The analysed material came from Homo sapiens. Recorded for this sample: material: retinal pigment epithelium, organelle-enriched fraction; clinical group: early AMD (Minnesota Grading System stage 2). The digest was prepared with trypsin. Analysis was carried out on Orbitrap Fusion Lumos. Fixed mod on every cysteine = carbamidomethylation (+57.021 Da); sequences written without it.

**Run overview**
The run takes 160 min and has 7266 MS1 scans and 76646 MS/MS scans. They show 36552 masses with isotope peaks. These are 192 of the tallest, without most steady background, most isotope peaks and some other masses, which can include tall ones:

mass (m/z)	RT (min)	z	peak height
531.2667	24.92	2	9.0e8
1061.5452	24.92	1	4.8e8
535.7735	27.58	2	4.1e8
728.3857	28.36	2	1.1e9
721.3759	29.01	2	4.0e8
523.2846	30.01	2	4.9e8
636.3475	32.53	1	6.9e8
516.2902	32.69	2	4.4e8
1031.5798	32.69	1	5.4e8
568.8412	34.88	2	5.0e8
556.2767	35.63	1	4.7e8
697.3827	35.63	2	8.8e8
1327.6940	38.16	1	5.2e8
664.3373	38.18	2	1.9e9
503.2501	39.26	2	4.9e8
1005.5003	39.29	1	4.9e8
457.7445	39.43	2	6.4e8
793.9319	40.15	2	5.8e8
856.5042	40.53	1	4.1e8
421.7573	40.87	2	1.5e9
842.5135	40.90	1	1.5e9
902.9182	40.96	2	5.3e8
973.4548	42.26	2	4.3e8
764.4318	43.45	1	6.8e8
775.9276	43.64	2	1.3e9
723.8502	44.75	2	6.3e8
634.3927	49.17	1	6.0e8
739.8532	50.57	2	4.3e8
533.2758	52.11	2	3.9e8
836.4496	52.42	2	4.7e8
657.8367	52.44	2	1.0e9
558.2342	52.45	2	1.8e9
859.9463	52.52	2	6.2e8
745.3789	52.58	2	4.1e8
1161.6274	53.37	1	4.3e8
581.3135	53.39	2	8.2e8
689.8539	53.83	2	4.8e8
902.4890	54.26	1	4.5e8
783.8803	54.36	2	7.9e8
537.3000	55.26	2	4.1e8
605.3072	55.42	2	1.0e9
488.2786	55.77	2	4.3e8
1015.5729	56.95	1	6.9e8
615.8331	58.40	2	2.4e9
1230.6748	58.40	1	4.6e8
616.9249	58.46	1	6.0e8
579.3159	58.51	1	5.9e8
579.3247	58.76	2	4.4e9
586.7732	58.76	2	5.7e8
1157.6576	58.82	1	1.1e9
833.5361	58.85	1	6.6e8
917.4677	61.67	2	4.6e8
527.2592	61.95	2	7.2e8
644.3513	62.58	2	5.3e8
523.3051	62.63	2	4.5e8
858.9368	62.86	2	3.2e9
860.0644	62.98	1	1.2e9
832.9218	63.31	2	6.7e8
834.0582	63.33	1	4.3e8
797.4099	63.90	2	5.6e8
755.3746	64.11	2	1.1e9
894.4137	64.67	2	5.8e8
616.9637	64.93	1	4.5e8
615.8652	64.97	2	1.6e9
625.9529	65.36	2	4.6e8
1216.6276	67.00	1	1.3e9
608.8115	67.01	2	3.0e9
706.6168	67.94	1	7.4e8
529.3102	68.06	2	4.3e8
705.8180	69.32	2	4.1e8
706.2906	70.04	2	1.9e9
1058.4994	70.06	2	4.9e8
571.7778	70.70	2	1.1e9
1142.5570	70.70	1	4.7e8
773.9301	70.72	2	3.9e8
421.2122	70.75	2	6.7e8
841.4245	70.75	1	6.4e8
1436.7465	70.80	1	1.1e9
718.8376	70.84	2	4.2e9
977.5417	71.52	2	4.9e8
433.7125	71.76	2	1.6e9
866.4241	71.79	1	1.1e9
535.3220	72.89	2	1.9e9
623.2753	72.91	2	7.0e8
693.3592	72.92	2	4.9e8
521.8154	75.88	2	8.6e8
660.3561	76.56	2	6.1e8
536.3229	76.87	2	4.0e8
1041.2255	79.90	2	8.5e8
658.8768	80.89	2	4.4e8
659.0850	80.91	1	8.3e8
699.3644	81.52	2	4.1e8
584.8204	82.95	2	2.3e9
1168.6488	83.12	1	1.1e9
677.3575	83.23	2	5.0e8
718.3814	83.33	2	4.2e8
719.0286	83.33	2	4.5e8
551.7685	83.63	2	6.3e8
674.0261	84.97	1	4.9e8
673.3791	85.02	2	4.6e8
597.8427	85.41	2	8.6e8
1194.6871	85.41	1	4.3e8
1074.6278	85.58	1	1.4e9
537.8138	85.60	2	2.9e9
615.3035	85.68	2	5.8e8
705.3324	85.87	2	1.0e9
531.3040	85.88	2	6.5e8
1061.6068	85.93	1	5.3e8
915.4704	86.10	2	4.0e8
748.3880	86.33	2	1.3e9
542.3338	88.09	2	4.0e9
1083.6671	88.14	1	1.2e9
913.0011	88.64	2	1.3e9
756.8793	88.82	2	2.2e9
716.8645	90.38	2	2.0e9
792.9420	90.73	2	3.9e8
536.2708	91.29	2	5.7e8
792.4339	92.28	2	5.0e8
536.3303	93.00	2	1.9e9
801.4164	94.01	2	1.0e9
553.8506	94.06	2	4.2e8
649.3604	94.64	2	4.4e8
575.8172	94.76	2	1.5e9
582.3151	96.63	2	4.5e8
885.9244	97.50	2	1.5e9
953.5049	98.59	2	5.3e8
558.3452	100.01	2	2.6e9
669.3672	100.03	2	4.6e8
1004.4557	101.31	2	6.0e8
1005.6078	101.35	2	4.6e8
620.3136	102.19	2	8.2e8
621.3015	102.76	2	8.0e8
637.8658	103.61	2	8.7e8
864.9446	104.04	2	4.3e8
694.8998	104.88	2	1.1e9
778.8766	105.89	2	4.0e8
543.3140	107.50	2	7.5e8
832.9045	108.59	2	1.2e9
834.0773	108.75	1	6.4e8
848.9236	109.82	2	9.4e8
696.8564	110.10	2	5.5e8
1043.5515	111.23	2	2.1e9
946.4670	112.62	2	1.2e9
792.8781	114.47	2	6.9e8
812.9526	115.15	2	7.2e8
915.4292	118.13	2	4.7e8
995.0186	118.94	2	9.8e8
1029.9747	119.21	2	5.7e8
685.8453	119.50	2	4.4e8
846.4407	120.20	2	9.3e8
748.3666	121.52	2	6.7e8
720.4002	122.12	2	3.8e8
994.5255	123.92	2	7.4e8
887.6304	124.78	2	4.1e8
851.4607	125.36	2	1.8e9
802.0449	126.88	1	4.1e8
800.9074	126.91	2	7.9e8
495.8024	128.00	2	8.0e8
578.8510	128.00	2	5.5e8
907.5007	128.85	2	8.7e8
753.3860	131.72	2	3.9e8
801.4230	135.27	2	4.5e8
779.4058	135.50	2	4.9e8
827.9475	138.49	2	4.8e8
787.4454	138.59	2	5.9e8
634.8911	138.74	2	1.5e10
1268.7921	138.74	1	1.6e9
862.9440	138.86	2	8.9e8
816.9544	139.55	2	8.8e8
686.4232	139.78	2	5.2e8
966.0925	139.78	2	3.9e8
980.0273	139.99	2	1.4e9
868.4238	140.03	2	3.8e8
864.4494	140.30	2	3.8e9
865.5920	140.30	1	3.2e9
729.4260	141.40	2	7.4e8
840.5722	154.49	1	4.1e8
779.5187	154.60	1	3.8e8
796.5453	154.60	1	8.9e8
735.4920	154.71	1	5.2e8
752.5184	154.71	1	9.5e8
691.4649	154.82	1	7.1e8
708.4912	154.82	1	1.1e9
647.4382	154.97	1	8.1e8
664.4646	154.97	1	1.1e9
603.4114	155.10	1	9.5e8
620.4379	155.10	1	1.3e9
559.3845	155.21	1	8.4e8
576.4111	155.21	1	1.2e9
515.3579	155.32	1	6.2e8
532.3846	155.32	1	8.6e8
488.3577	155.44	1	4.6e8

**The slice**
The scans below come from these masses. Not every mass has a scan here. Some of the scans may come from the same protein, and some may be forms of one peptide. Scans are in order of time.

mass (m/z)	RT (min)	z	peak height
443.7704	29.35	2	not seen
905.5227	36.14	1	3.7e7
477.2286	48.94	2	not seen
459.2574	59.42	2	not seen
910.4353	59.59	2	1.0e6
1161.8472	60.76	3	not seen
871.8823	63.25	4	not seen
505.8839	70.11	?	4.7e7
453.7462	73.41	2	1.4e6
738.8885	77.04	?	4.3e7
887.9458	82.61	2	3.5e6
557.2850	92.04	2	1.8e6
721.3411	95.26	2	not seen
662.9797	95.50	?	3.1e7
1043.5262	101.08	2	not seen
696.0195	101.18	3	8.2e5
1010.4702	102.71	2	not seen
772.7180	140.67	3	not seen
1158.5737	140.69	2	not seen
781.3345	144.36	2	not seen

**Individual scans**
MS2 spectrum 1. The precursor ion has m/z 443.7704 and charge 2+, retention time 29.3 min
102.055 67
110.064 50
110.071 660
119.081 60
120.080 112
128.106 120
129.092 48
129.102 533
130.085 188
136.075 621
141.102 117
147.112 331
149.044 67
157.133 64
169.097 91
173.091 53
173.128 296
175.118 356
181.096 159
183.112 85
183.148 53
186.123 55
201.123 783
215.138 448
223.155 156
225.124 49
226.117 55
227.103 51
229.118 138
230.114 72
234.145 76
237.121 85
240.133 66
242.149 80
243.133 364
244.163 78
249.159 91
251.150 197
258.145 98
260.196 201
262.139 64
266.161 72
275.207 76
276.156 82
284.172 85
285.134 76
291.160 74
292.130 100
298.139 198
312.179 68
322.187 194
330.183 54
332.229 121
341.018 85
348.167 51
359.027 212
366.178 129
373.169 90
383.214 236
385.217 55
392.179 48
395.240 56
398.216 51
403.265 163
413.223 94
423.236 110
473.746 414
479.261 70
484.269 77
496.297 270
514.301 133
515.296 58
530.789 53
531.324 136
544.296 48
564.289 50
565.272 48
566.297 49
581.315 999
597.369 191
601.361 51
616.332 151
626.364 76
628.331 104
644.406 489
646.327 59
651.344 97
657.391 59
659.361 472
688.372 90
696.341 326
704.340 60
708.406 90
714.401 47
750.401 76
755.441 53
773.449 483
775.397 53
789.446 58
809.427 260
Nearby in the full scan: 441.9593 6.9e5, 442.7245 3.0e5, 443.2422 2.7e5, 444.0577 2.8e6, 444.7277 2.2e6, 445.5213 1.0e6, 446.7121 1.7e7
Ranked matches:
1. IELQAGKK | 99%
Protein: Glucosidase 2 subunit beta (PRKCSH, P14314)
Ions assigned: 147.112 = y1, 275.207 = y2, 332.229 = y3, 403.265 = y4, 531.324 = y5, 644.406 = y6, 773.449 = y7, 243.133 = b2, 129.102 = y1-H2O, 130.085 = y1-NH3, 514.301 = y5-NH3, 755.441 = y7-H2O, 225.124 = b2-H2O, 215.138 = a2, 385.217 = internal-QAGK, 102.055 = imm(E)

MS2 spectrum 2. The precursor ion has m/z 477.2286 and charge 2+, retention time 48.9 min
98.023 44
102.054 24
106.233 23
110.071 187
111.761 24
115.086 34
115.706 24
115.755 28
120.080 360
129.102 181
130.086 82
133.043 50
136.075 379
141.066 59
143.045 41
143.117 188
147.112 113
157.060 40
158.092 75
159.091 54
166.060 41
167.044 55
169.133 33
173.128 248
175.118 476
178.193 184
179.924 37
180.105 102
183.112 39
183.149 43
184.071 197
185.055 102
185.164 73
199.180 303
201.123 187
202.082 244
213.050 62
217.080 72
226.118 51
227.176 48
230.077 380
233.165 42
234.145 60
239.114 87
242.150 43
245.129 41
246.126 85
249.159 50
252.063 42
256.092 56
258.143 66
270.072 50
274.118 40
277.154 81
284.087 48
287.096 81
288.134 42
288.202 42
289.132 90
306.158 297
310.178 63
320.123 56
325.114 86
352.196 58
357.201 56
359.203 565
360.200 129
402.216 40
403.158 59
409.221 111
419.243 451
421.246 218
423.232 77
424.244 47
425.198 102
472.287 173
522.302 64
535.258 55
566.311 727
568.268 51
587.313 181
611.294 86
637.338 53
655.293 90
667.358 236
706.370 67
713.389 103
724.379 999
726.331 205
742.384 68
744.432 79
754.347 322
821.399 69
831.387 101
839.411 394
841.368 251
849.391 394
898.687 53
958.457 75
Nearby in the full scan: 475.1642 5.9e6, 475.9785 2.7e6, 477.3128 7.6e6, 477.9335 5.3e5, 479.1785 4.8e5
Ranked matches:
1. NDGTFLMR | 99%
Protein: Protein O-glucosyltransferase 3 (POGLUT3, Q7Z4H8)
Ions assigned: 175.118 = y1, 306.158 = y2, 419.243 = y3, 566.311 = y4, 667.358 = y5, 724.379 = y6, 839.411 = y7, 230.077 = b2, 287.096 = b3, 158.092 = y1-NH3, 289.132 = y2-NH3, 402.216 = y3-NH3, 706.370 = y6-H2O, 821.399 = y7-H2O, 213.050 = b2-NH3, 270.072 = b3-NH3, 202.082 = a2, 120.080 = imm(F)
Likely interfering peptide: GITHIGYTDLPSR/3 at m/z 477.25, with 359.203 = y3, 409.221 = b4, 472.287 = y4, 522.302 = b5, 587.313 = y5, 742.384 = b7, 958.457 = b9

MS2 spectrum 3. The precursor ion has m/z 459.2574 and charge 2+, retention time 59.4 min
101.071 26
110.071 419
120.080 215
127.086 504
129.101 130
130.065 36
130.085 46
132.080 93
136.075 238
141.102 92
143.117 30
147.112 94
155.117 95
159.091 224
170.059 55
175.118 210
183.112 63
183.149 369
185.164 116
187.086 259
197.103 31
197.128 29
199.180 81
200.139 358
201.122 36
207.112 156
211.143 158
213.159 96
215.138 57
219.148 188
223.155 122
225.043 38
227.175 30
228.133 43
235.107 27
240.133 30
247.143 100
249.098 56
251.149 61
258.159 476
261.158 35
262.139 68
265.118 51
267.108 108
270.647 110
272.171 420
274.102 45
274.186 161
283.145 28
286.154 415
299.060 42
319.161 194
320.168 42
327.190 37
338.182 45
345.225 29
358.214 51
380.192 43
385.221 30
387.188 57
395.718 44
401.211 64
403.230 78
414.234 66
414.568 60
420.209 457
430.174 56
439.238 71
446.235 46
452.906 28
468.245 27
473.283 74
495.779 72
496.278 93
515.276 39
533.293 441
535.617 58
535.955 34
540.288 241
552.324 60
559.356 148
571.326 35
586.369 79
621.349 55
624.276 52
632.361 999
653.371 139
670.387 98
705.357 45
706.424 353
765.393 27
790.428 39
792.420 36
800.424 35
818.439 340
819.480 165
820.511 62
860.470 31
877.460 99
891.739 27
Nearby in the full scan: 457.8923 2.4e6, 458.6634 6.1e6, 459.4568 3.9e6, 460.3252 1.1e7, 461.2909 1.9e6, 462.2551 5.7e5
Ranked matches:
1. VWVLTGDK | 99%
Protein: Phospholipid-transporting ATPase IG (ATP11C, Q8NB49) (or a close relative)
Ions assigned: 147.112 = y1, 262.139 = y2, 319.161 = y3, 420.209 = y4, 533.293 = y5, 632.361 = y6, 818.439 = y7, 286.154 = b2, 385.221 = b3, 129.101 = y1-H2O, 130.085 = y1-NH3, 515.276 = y5-H2O, 800.424 = y7-H2O, 401.211 = y7-NH3++, 258.159 = a2, 274.102 = internal-TGD, 387.188 = internal-LTGD, 159.091 = imm(W)
Likely interfering peptide: NIAYEHILSHLHEVR/4 at m/z 458.49, with 175.118 = y1, 228.133 = b2, 274.186 = y2, 403.230 = y3, 540.288 = y4, 653.371 = y5, 790.428 = y6, 877.460 = y7

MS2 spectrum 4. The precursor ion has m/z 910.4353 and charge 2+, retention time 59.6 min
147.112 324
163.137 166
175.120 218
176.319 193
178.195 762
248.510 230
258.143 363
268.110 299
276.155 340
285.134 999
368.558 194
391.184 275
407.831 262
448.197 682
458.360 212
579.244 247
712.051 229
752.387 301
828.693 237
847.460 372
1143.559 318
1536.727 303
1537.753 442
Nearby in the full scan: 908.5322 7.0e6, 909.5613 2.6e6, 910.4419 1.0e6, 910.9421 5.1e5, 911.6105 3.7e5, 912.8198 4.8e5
Ranked matches:
1. FHYMVHTSLDVVDEK | 90%
Protein: Trafficking protein particle complex subunit 2-like protein (TRAPPC2L, Q9UL33)
Ions assigned: 147.112 = y1, 276.155 = y2, 391.184 = y3, 285.134 = b2, 448.197 = b3, 579.244 = b4, 258.143 = y2-H2O

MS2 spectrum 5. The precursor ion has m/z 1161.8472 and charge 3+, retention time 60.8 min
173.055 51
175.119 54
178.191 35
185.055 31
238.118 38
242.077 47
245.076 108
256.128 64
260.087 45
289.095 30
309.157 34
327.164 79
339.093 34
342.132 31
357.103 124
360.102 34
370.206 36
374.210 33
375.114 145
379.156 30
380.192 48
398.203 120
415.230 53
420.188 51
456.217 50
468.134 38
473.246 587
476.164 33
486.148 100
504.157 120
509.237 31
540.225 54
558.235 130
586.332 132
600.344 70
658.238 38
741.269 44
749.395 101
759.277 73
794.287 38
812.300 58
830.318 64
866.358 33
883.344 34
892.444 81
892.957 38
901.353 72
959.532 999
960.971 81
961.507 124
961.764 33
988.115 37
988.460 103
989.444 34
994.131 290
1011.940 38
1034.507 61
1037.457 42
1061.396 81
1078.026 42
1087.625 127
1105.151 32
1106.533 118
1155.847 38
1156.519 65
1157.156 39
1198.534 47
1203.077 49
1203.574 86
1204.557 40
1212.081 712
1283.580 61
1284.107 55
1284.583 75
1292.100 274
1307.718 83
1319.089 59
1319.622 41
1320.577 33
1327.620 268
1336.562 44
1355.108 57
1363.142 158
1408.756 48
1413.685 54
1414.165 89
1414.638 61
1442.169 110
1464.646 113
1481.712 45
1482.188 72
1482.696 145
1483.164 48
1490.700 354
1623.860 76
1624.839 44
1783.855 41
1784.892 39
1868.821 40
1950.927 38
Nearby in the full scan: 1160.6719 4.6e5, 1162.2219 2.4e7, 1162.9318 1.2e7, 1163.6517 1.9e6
Ranked matches:
1. DGSDEPGTAACPNGSFHCTNTGYKPLYIPSNR | 99%
Protein: Glucosidase 2 subunit beta (PRKCSH, P14314)
Ions assigned: 175.119 = y1, 473.246 = y4, 586.332 = y5, 749.395 = y6, 959.532 = y8, 1087.625 = y9, 1307.718 = y11, 1408.756 = y12, 1623.860 = y14, 892.444 = y15++, 960.971 = y16++, 1034.507 = y17++, 1078.026 = y18++, 1106.533 = y19++, 1212.081 = y21++, 1292.100 = y22++, 1327.620 = y23++, 1363.142 = y24++, 1442.169 = y26++, 1490.700 = y27++, 173.055 = b2, 260.087 = b3, 375.114 = b4, 504.157 = b5, 658.238 = b7, 759.277 = b8, 830.318 = b9, 901.353 = b10, 1061.396 = b11, 456.217 = y4-NH3, 1203.077 = y21-H2O++, 1203.574 = y21-NH3++, 1283.580 = y22-NH3++, 1319.089 = y23-NH3++, 1482.188 = y27-NH3++, 242.077 = b3-H2O, 357.103 = b4-H2O, 486.148 = b5-H2O, 741.269 = b8-H2O, 812.300 = b9-H2O, 883.344 = b10-H2O, 476.164 = a5, 1155.847 = precursor-H2O+++, 238.118 = internal-PGT-H2O, 245.076 = internal-DE, 256.128 = internal-PGT, 327.164 = internal-PGTA, 342.132 = internal-DEP, 374.210 = internal-PLY, 398.203 = internal-PGTAA, 558.235 = internal-PGTAAC, 1482.696 = y27-NH3++ isotope

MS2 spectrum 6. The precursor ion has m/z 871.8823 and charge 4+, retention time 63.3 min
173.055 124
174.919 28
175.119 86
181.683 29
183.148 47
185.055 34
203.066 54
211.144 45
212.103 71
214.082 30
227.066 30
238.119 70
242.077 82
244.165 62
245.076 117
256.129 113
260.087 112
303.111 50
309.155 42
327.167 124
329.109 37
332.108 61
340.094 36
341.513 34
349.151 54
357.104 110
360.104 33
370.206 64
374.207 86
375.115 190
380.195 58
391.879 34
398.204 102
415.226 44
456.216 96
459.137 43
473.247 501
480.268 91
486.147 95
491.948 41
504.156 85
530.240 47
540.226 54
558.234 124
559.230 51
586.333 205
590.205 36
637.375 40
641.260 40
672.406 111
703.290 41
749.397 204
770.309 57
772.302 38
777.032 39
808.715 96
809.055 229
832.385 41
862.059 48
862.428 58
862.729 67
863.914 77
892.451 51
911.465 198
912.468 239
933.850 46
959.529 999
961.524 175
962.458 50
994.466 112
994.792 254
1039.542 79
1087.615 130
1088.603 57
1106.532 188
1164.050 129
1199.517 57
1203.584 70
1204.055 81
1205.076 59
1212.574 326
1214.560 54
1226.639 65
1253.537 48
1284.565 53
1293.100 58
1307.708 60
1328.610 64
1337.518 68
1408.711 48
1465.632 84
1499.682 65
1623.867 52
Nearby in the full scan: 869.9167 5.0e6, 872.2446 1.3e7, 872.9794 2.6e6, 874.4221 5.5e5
Against scan 5, the neutral mass is about 0.98 Da heavier. Shared peaks include scan 5's y4, y5, y6, y8, y9, y11, y15++ and y19++. Shifted by that mass, divided by the ion's charge: scan 5's y21++ to 1212.574.
Ranked matches:
1. DGSDEPGTAACPN[Deamidated]GSFHCTNTGYKPLYIPSNR | 98%
Protein: Glucosidase 2 subunit beta (PRKCSH, P14314)
Ions assigned: 175.119 = y1, 473.247 = y4, 586.333 = y5, 749.397 = y6, 959.529 = y8, 480.268 = y8++, 1087.615 = y9, 1307.708 = y11, 892.451 = y15++, 1106.532 = y19++, 1164.050 = y20++, 1212.574 = y21++, 808.715 = y21+++, 862.059 = y22+++, 994.466 = y27+++, 173.055 = b2, 260.087 = b3, 375.115 = b4, 504.156 = b5, 456.216 = y4-NH3, 1204.055 = y21-NH3++, 242.077 = b3-H2O, 357.104 = b4-H2O, 486.147 = b5-H2O, 183.148 = internal-PL-CO, 185.055 = internal-SD-H2O, 203.066 = internal-SD, 211.144 = internal-PL, 227.066 = internal-DE-H2O, 238.119 = internal-PGT-H2O, 245.076 = internal-DE, 256.129 = internal-PGT, 303.111 = internal-AAC, 327.167 = internal-PGTA, 332.108 = internal-SDE, 374.207 = internal-PLY, 398.204 = internal-PGTAA, 558.234 = internal-PGTAAC, 809.055 = y21+++ isotope, 994.792 = y27+++ isotope

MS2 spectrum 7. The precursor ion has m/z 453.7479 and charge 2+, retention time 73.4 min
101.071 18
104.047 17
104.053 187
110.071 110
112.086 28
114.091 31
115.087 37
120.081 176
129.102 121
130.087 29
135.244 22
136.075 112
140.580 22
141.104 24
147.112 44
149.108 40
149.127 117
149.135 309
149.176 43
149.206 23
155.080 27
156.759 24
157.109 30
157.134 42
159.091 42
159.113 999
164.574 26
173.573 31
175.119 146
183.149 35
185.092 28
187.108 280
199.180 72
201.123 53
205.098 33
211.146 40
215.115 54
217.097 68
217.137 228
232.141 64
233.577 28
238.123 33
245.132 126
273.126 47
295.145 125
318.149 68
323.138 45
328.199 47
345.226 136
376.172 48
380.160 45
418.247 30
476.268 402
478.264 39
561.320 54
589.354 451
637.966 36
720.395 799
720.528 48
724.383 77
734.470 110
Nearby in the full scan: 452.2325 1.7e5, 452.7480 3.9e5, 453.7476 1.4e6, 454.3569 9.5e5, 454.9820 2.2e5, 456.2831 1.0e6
Ranked matches:
1. SVMLMLGR | 99%
Protein: RAB11-binding protein RELCH (RELCH, Q9P260)
Ions assigned: 175.119 = y1, 232.141 = y2, 345.226 = y3, 476.268 = y4, 589.354 = y5, 720.395 = y6, 187.108 = b2, 318.149 = b3, 157.109 = y1-H2O, 215.115 = y2-NH3, 328.199 = y3-NH3, 159.113 = a2, 217.137 = internal-ML-CO, 245.132 = internal-ML, 376.172 = internal-MLM, 104.053 = imm(M), 112.086 = imm(R-NH3)

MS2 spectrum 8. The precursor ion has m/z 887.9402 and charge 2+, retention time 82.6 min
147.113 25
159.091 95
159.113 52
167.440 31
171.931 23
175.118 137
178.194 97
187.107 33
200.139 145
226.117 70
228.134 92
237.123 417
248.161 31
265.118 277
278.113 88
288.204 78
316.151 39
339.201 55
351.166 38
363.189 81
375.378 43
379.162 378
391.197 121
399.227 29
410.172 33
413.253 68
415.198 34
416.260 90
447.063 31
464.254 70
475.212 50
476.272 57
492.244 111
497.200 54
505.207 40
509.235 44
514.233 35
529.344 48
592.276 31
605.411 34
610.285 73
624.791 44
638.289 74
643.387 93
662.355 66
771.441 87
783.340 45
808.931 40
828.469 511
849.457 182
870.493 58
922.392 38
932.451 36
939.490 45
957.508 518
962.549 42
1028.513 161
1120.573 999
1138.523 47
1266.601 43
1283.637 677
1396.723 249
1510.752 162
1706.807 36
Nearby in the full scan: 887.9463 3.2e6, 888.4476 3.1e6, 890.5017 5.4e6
Ranked matches:
1. TYNLYYEGQNLQLR | 99%
Protein: Ras association domain-containing protein 2 (RASSF2, P50749)
Ions assigned: 175.118 = y1, 288.204 = y2, 416.260 = y3, 529.344 = y4, 643.387 = y5, 771.441 = y6, 828.469 = y7, 957.508 = y8, 1120.573 = y9, 1283.637 = y10, 1396.723 = y11, 1510.752 = y12, 265.118 = b2, 379.162 = b3, 492.244 = b4, 939.490 = y8-H2O, 1266.601 = y10-NH3, 475.212 = b4-NH3, 237.123 = a2, 351.166 = a3, 200.139 = internal-NL-CO, 228.134 = internal-NL, 278.113 = internal-YN, 391.197 = internal-YNL

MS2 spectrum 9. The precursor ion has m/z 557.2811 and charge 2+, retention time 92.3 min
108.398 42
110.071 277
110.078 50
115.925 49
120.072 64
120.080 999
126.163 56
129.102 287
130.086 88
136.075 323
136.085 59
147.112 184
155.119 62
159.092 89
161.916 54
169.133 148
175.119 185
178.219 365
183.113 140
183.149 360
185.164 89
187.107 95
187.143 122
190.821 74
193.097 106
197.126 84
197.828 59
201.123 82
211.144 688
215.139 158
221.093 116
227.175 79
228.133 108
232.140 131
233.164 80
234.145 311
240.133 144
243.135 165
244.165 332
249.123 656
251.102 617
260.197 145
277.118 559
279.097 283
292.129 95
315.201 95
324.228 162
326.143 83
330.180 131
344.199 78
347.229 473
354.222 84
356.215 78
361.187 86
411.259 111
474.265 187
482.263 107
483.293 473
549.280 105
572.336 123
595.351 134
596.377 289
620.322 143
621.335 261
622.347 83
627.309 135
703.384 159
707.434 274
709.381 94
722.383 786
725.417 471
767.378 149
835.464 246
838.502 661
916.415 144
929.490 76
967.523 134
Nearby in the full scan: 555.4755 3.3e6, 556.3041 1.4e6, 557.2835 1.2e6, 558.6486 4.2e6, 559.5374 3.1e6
Ranked matches:
1. DYITFIEGR | 99%
Protein: Membrane-bound glycerophospholipid O-acyltransferase 2 (MBOAT2, Q6ZWT7)
Ions assigned: 175.119 = y1, 232.140 = y2, 474.265 = y4, 621.335 = y5, 722.383 = y6, 835.464 = y7, 279.097 = b2, 251.102 = a2, 120.080 = imm(F), 136.075 = imm(Y)

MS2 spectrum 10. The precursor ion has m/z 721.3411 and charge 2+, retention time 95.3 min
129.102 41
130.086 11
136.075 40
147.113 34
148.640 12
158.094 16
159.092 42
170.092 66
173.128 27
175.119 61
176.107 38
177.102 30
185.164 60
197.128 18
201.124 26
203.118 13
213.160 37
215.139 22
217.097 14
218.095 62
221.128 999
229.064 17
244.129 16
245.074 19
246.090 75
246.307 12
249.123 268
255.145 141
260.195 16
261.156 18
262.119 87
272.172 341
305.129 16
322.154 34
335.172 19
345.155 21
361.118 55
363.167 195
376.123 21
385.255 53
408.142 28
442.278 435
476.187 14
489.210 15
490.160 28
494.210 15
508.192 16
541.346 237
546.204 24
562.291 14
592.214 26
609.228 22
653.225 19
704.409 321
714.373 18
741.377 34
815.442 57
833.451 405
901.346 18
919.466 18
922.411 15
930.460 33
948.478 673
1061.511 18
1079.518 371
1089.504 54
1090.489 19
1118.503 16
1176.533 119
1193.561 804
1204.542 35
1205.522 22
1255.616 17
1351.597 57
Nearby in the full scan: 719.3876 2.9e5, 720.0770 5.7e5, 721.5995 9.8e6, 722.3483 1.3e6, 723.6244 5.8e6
Ranked matches:
1. TFNMDEYVGLPR | 99%
Protein: Glucosamine-6-phosphate deaminase 1 (GNPDA1, P46926) (or a close relative)
Ions assigned: 175.119 = y1, 272.172 = y2, 385.255 = y3, 442.278 = y4, 541.346 = y5, 704.409 = y6, 833.451 = y7, 948.478 = y8, 1079.518 = y9, 1193.561 = y10, 249.123 = b2, 363.167 = b3, 494.210 = b4, 609.228 = b5, 901.346 = b7, 158.094 = y1-NH3, 255.145 = y2-NH3, 815.442 = y7-H2O, 930.460 = y8-H2O, 1061.511 = y9-H2O, 1176.533 = y10-NH3, 345.155 = b3-H2O, 221.128 = a2, 335.172 = a3, 218.095 = internal-NM-CO, 245.074 = internal-DE, 246.090 = internal-NM, 262.119 = internal-FN, 361.118 = internal-NMD, 408.142 = internal-DEY, 490.160 = internal-NMDE, 136.075 = imm(Y)

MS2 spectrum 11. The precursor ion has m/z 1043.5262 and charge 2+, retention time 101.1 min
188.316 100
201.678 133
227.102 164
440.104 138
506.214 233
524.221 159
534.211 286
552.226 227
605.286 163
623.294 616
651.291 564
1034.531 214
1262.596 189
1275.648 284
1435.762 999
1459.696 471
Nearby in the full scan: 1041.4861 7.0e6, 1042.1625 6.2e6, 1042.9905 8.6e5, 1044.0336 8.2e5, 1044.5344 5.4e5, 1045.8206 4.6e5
Ranked matches:
1. EMGPHVPNVTSLCLQYIK | 60%
Protein: Cullin-associated NEDD8-dissociated protein 2 (CAND2, O75155), if the peptide is right
Ions assigned: 1435.762 = y12, 552.226 = b5, 651.291 = b6, 1262.596 = b12, 534.211 = b5-H2O, 623.294 = b12-NH3++, 1034.531 = precursor-H2O++

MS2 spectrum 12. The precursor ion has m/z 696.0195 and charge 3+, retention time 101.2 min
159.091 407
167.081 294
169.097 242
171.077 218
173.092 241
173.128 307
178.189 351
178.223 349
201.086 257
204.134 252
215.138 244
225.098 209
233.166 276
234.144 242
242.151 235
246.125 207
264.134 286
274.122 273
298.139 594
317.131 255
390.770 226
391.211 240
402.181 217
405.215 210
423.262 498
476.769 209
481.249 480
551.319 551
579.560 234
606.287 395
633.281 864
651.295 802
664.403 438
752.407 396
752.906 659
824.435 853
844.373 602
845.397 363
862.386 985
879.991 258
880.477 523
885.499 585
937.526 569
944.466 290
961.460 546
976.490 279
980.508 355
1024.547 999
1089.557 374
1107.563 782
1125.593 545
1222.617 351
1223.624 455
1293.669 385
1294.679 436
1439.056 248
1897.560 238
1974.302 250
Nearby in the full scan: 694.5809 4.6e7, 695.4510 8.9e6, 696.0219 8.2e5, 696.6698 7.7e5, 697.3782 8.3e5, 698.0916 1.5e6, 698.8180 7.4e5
Ranked matches:
1. EMGPHVPNVTSLCLQYIK | 99%
Protein: Cullin-associated NEDD8-dissociated protein 2 (CAND2, O75155)
Ions assigned: 423.262 = y3, 551.319 = y4, 664.403 = y5, 824.435 = y6, 937.526 = y7, 1024.547 = y8, 1125.593 = y9, 651.295 = b6, 862.386 = b8, 961.460 = b9, 633.281 = b6-H2O, 844.373 = b8-H2O, 391.211 = internal-GPHV, 402.181 = internal-CLQ, 405.215 = internal-LQY

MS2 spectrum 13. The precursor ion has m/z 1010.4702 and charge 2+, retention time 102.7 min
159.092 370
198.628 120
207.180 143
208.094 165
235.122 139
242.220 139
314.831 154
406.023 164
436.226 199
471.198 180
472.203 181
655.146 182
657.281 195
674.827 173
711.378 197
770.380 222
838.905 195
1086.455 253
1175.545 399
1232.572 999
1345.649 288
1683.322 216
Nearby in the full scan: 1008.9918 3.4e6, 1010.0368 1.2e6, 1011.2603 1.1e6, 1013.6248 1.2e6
Ranked matches:
1. GTWGSWIGPDHDKFSAMK | 90%
Protein: Glucosidase 2 subunit beta (PRKCSH, P14314)
Ions assigned: 436.226 = y4, 711.378 = y6, 1175.545 = y10, 1232.572 = y11, 1345.649 = y12, 471.198 = b5-H2O, 657.281 = b6-H2O, 159.092 = imm(W)

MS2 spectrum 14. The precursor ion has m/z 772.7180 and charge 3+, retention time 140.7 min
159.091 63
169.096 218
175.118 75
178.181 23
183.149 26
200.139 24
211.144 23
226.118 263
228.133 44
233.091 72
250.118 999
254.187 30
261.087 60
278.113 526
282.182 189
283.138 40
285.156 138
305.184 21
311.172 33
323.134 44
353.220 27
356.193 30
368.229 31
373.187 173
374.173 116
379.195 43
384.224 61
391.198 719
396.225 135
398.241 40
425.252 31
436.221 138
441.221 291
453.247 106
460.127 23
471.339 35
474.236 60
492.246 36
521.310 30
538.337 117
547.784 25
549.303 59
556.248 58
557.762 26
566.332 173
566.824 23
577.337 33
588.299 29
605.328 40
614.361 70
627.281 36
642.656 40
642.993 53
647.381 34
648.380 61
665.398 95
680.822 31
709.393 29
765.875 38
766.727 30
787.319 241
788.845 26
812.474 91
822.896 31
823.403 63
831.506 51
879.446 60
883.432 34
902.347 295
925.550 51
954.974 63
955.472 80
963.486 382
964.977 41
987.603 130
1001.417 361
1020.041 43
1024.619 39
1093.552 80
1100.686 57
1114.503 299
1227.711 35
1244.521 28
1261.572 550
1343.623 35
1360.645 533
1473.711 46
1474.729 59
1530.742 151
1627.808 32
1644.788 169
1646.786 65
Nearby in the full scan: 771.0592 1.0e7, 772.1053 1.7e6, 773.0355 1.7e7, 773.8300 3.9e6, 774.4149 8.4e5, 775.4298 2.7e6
Ranked matches:
1. NYLPAINGIVFLVDCADHER | 99%
Protein: Small COPII coat GTPase SAR1B (SAR1B, Q9Y6B6)
Ions assigned: 175.118 = y1, 441.221 = y3, 556.248 = y4, 627.281 = y5, 787.319 = y6, 902.347 = y7, 1001.417 = y8, 1114.503 = y9, 1261.572 = y10, 1360.645 = y11, 680.822 = y11++, 1473.711 = y12, 1530.742 = y13, 765.875 = y13++, 1644.788 = y14, 822.896 = y14++, 879.446 = y15++, 963.486 = y17++, 642.656 = y17+++, 1020.041 = y18++, 278.113 = b2, 391.198 = b3, 1343.623 = y11-NH3, 954.974 = y17-NH3++, 261.087 = b2-NH3, 373.187 = b3-H2O, 374.173 = b3-NH3, 250.118 = a2, 766.727 = precursor-H2O+++, 169.096 = internal-PA, 183.149 = internal-LP-CO, 211.144 = internal-LP, 282.182 = internal-LPA, 285.156 = internal-ING, 356.193 = internal-AING, 384.224 = internal-NGIV, 396.225 = internal-PAIN, 398.241 = internal-INGI, 453.247 = internal-PAING, 566.332 = internal-PAINGI, 642.993 = y17+++ isotope, 955.472 = y17-NH3++ isotope

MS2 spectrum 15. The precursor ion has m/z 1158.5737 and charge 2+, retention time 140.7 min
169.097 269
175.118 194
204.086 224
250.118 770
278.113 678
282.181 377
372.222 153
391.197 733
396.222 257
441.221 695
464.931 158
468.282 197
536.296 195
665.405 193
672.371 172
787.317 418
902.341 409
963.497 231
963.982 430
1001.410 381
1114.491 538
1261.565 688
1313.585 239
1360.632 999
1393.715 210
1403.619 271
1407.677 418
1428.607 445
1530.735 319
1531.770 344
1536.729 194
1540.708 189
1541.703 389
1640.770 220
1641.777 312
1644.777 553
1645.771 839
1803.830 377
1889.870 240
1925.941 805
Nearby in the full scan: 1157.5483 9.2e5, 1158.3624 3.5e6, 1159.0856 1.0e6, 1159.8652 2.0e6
The same neutral mass as scan 14, at another charge and at about the same time. The peaks in common include scan 14's y6, y7, y8, y9, y10, y11, y13 and y14.
Ranked matches:
1. NYLPAINGIVFLVDCADHER | 99%
Protein: Small COPII coat GTPase SAR1B (SAR1B, Q9Y6B6)
Ions assigned: 175.118 = y1, 441.221 = y3, 787.317 = y6, 902.341 = y7, 1001.410 = y8, 1114.491 = y9, 1261.565 = y10, 1360.632 = y11, 1530.735 = y13, 1644.777 = y14, 1925.941 = y17, 278.113 = b2, 391.197 = b3, 672.371 = b6, 250.118 = a2, 169.097 = internal-PA, 282.181 = internal-LPA, 396.222 = internal-PAIN, 1645.771 = y14 isotope

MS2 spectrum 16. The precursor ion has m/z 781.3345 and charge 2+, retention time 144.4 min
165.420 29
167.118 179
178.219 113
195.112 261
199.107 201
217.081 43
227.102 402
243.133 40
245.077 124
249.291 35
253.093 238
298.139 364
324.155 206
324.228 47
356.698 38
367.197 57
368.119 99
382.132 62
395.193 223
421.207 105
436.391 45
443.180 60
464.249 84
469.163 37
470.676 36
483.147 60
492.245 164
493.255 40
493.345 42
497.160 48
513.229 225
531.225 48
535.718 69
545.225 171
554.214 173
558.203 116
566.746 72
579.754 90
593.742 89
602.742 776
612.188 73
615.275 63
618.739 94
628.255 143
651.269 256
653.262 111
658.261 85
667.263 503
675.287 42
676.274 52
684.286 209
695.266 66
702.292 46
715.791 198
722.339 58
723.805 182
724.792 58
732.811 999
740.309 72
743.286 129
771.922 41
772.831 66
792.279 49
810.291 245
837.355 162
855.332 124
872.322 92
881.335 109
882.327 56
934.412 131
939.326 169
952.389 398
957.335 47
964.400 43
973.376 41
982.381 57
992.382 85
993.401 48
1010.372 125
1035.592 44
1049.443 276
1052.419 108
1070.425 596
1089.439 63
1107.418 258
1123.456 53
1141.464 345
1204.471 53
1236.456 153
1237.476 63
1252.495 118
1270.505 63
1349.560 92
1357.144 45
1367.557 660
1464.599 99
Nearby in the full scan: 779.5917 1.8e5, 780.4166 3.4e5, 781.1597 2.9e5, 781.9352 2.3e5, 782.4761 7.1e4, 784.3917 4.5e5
Ranked matches:
1. PPPEAPTEDDHDEL | 99%
Protein: Glucosidase 2 subunit beta (PRKCSH, P14314)
Ions assigned: 513.229 = y4, 628.255 = y5, 743.286 = y6, 872.322 = y7, 973.376 = y8, 1070.425 = y9, 535.718 = y9++, 1141.464 = y10, 1270.505 = y11, 1367.557 = y12, 684.286 = y12++, 1464.599 = y13, 732.811 = y13++, 195.112 = b2, 421.207 = b4, 492.245 = b5, 934.412 = b9, 1049.443 = b10, 651.269 = b12++, 715.791 = b13++, 243.133 = y2-H2O, 1052.419 = y9-H2O, 1123.456 = y10-H2O, 1252.495 = y11-H2O, 1349.560 = y12-H2O, 675.287 = y12-H2O++, 723.805 = y13-H2O++, 167.118 = a2, 464.249 = a5, 772.831 = precursor-NH3++, 199.107 = internal-PT, 217.081 = internal-ED-CO, 227.102 = internal-PE, 245.077 = internal-ED, 253.093 = internal-DH, 298.139 = internal-PEA, 324.155 = internal-PPE, 368.119 = internal-DDH, 382.132 = internal-HDE, 395.193 = internal-PPEA, 443.180 = internal-PTED, 483.147 = internal-DDHD, 497.160 = internal-EDDH, 558.203 = internal-PTEDD, 695.266 = internal-PTEDDH

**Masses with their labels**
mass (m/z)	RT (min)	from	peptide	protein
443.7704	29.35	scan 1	IELQAGKK	PRKCSH
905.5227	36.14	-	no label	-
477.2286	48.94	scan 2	NDGTFLMR	POGLUT3
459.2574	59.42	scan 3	VWVLTGDK	ATP11C (or a close relative)
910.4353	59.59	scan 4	FHYMVHTSLDVVDEK	TRAPPC2L
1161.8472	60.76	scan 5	DGSDEPGTAACPNGSFHCTNTGYKPLYIPSNR	PRKCSH
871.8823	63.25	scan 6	DGSDEPGTAACPN[Deamidated]GSFHCTNTGYKPLYIPSNR	PRKCSH
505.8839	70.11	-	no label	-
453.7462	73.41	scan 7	SVMLMLGR	RELCH
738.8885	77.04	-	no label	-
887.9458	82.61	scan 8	TYNLYYEGQNLQLR	RASSF2
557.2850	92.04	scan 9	DYITFIEGR	MBOAT2
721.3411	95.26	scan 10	TFNMDEYVGLPR	GNPDA1 (or a close relative)
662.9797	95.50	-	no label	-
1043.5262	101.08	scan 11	EMGPHVPNVTSLCLQYIK (uncertain)	CAND2, if the peptide is right
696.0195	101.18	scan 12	EMGPHVPNVTSLCLQYIK	CAND2
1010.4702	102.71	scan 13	GTWGSWIGPDHDKFSAMK	PRKCSH
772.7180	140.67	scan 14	NYLPAINGIVFLVDCADHER	SAR1B
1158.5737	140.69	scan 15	NYLPAINGIVFLVDCADHER	SAR1B
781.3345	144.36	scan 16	PPPEAPTEDDHDEL	PRKCSH

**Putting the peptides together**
- Scans 1, 5, 6, 13 and 16: 4 peptides of Glucosidase 2 subunit beta (PRKCSH, P14314). These scans cover residues 60-91, 160-167, 447-464 and 515-528 of its 528 residues.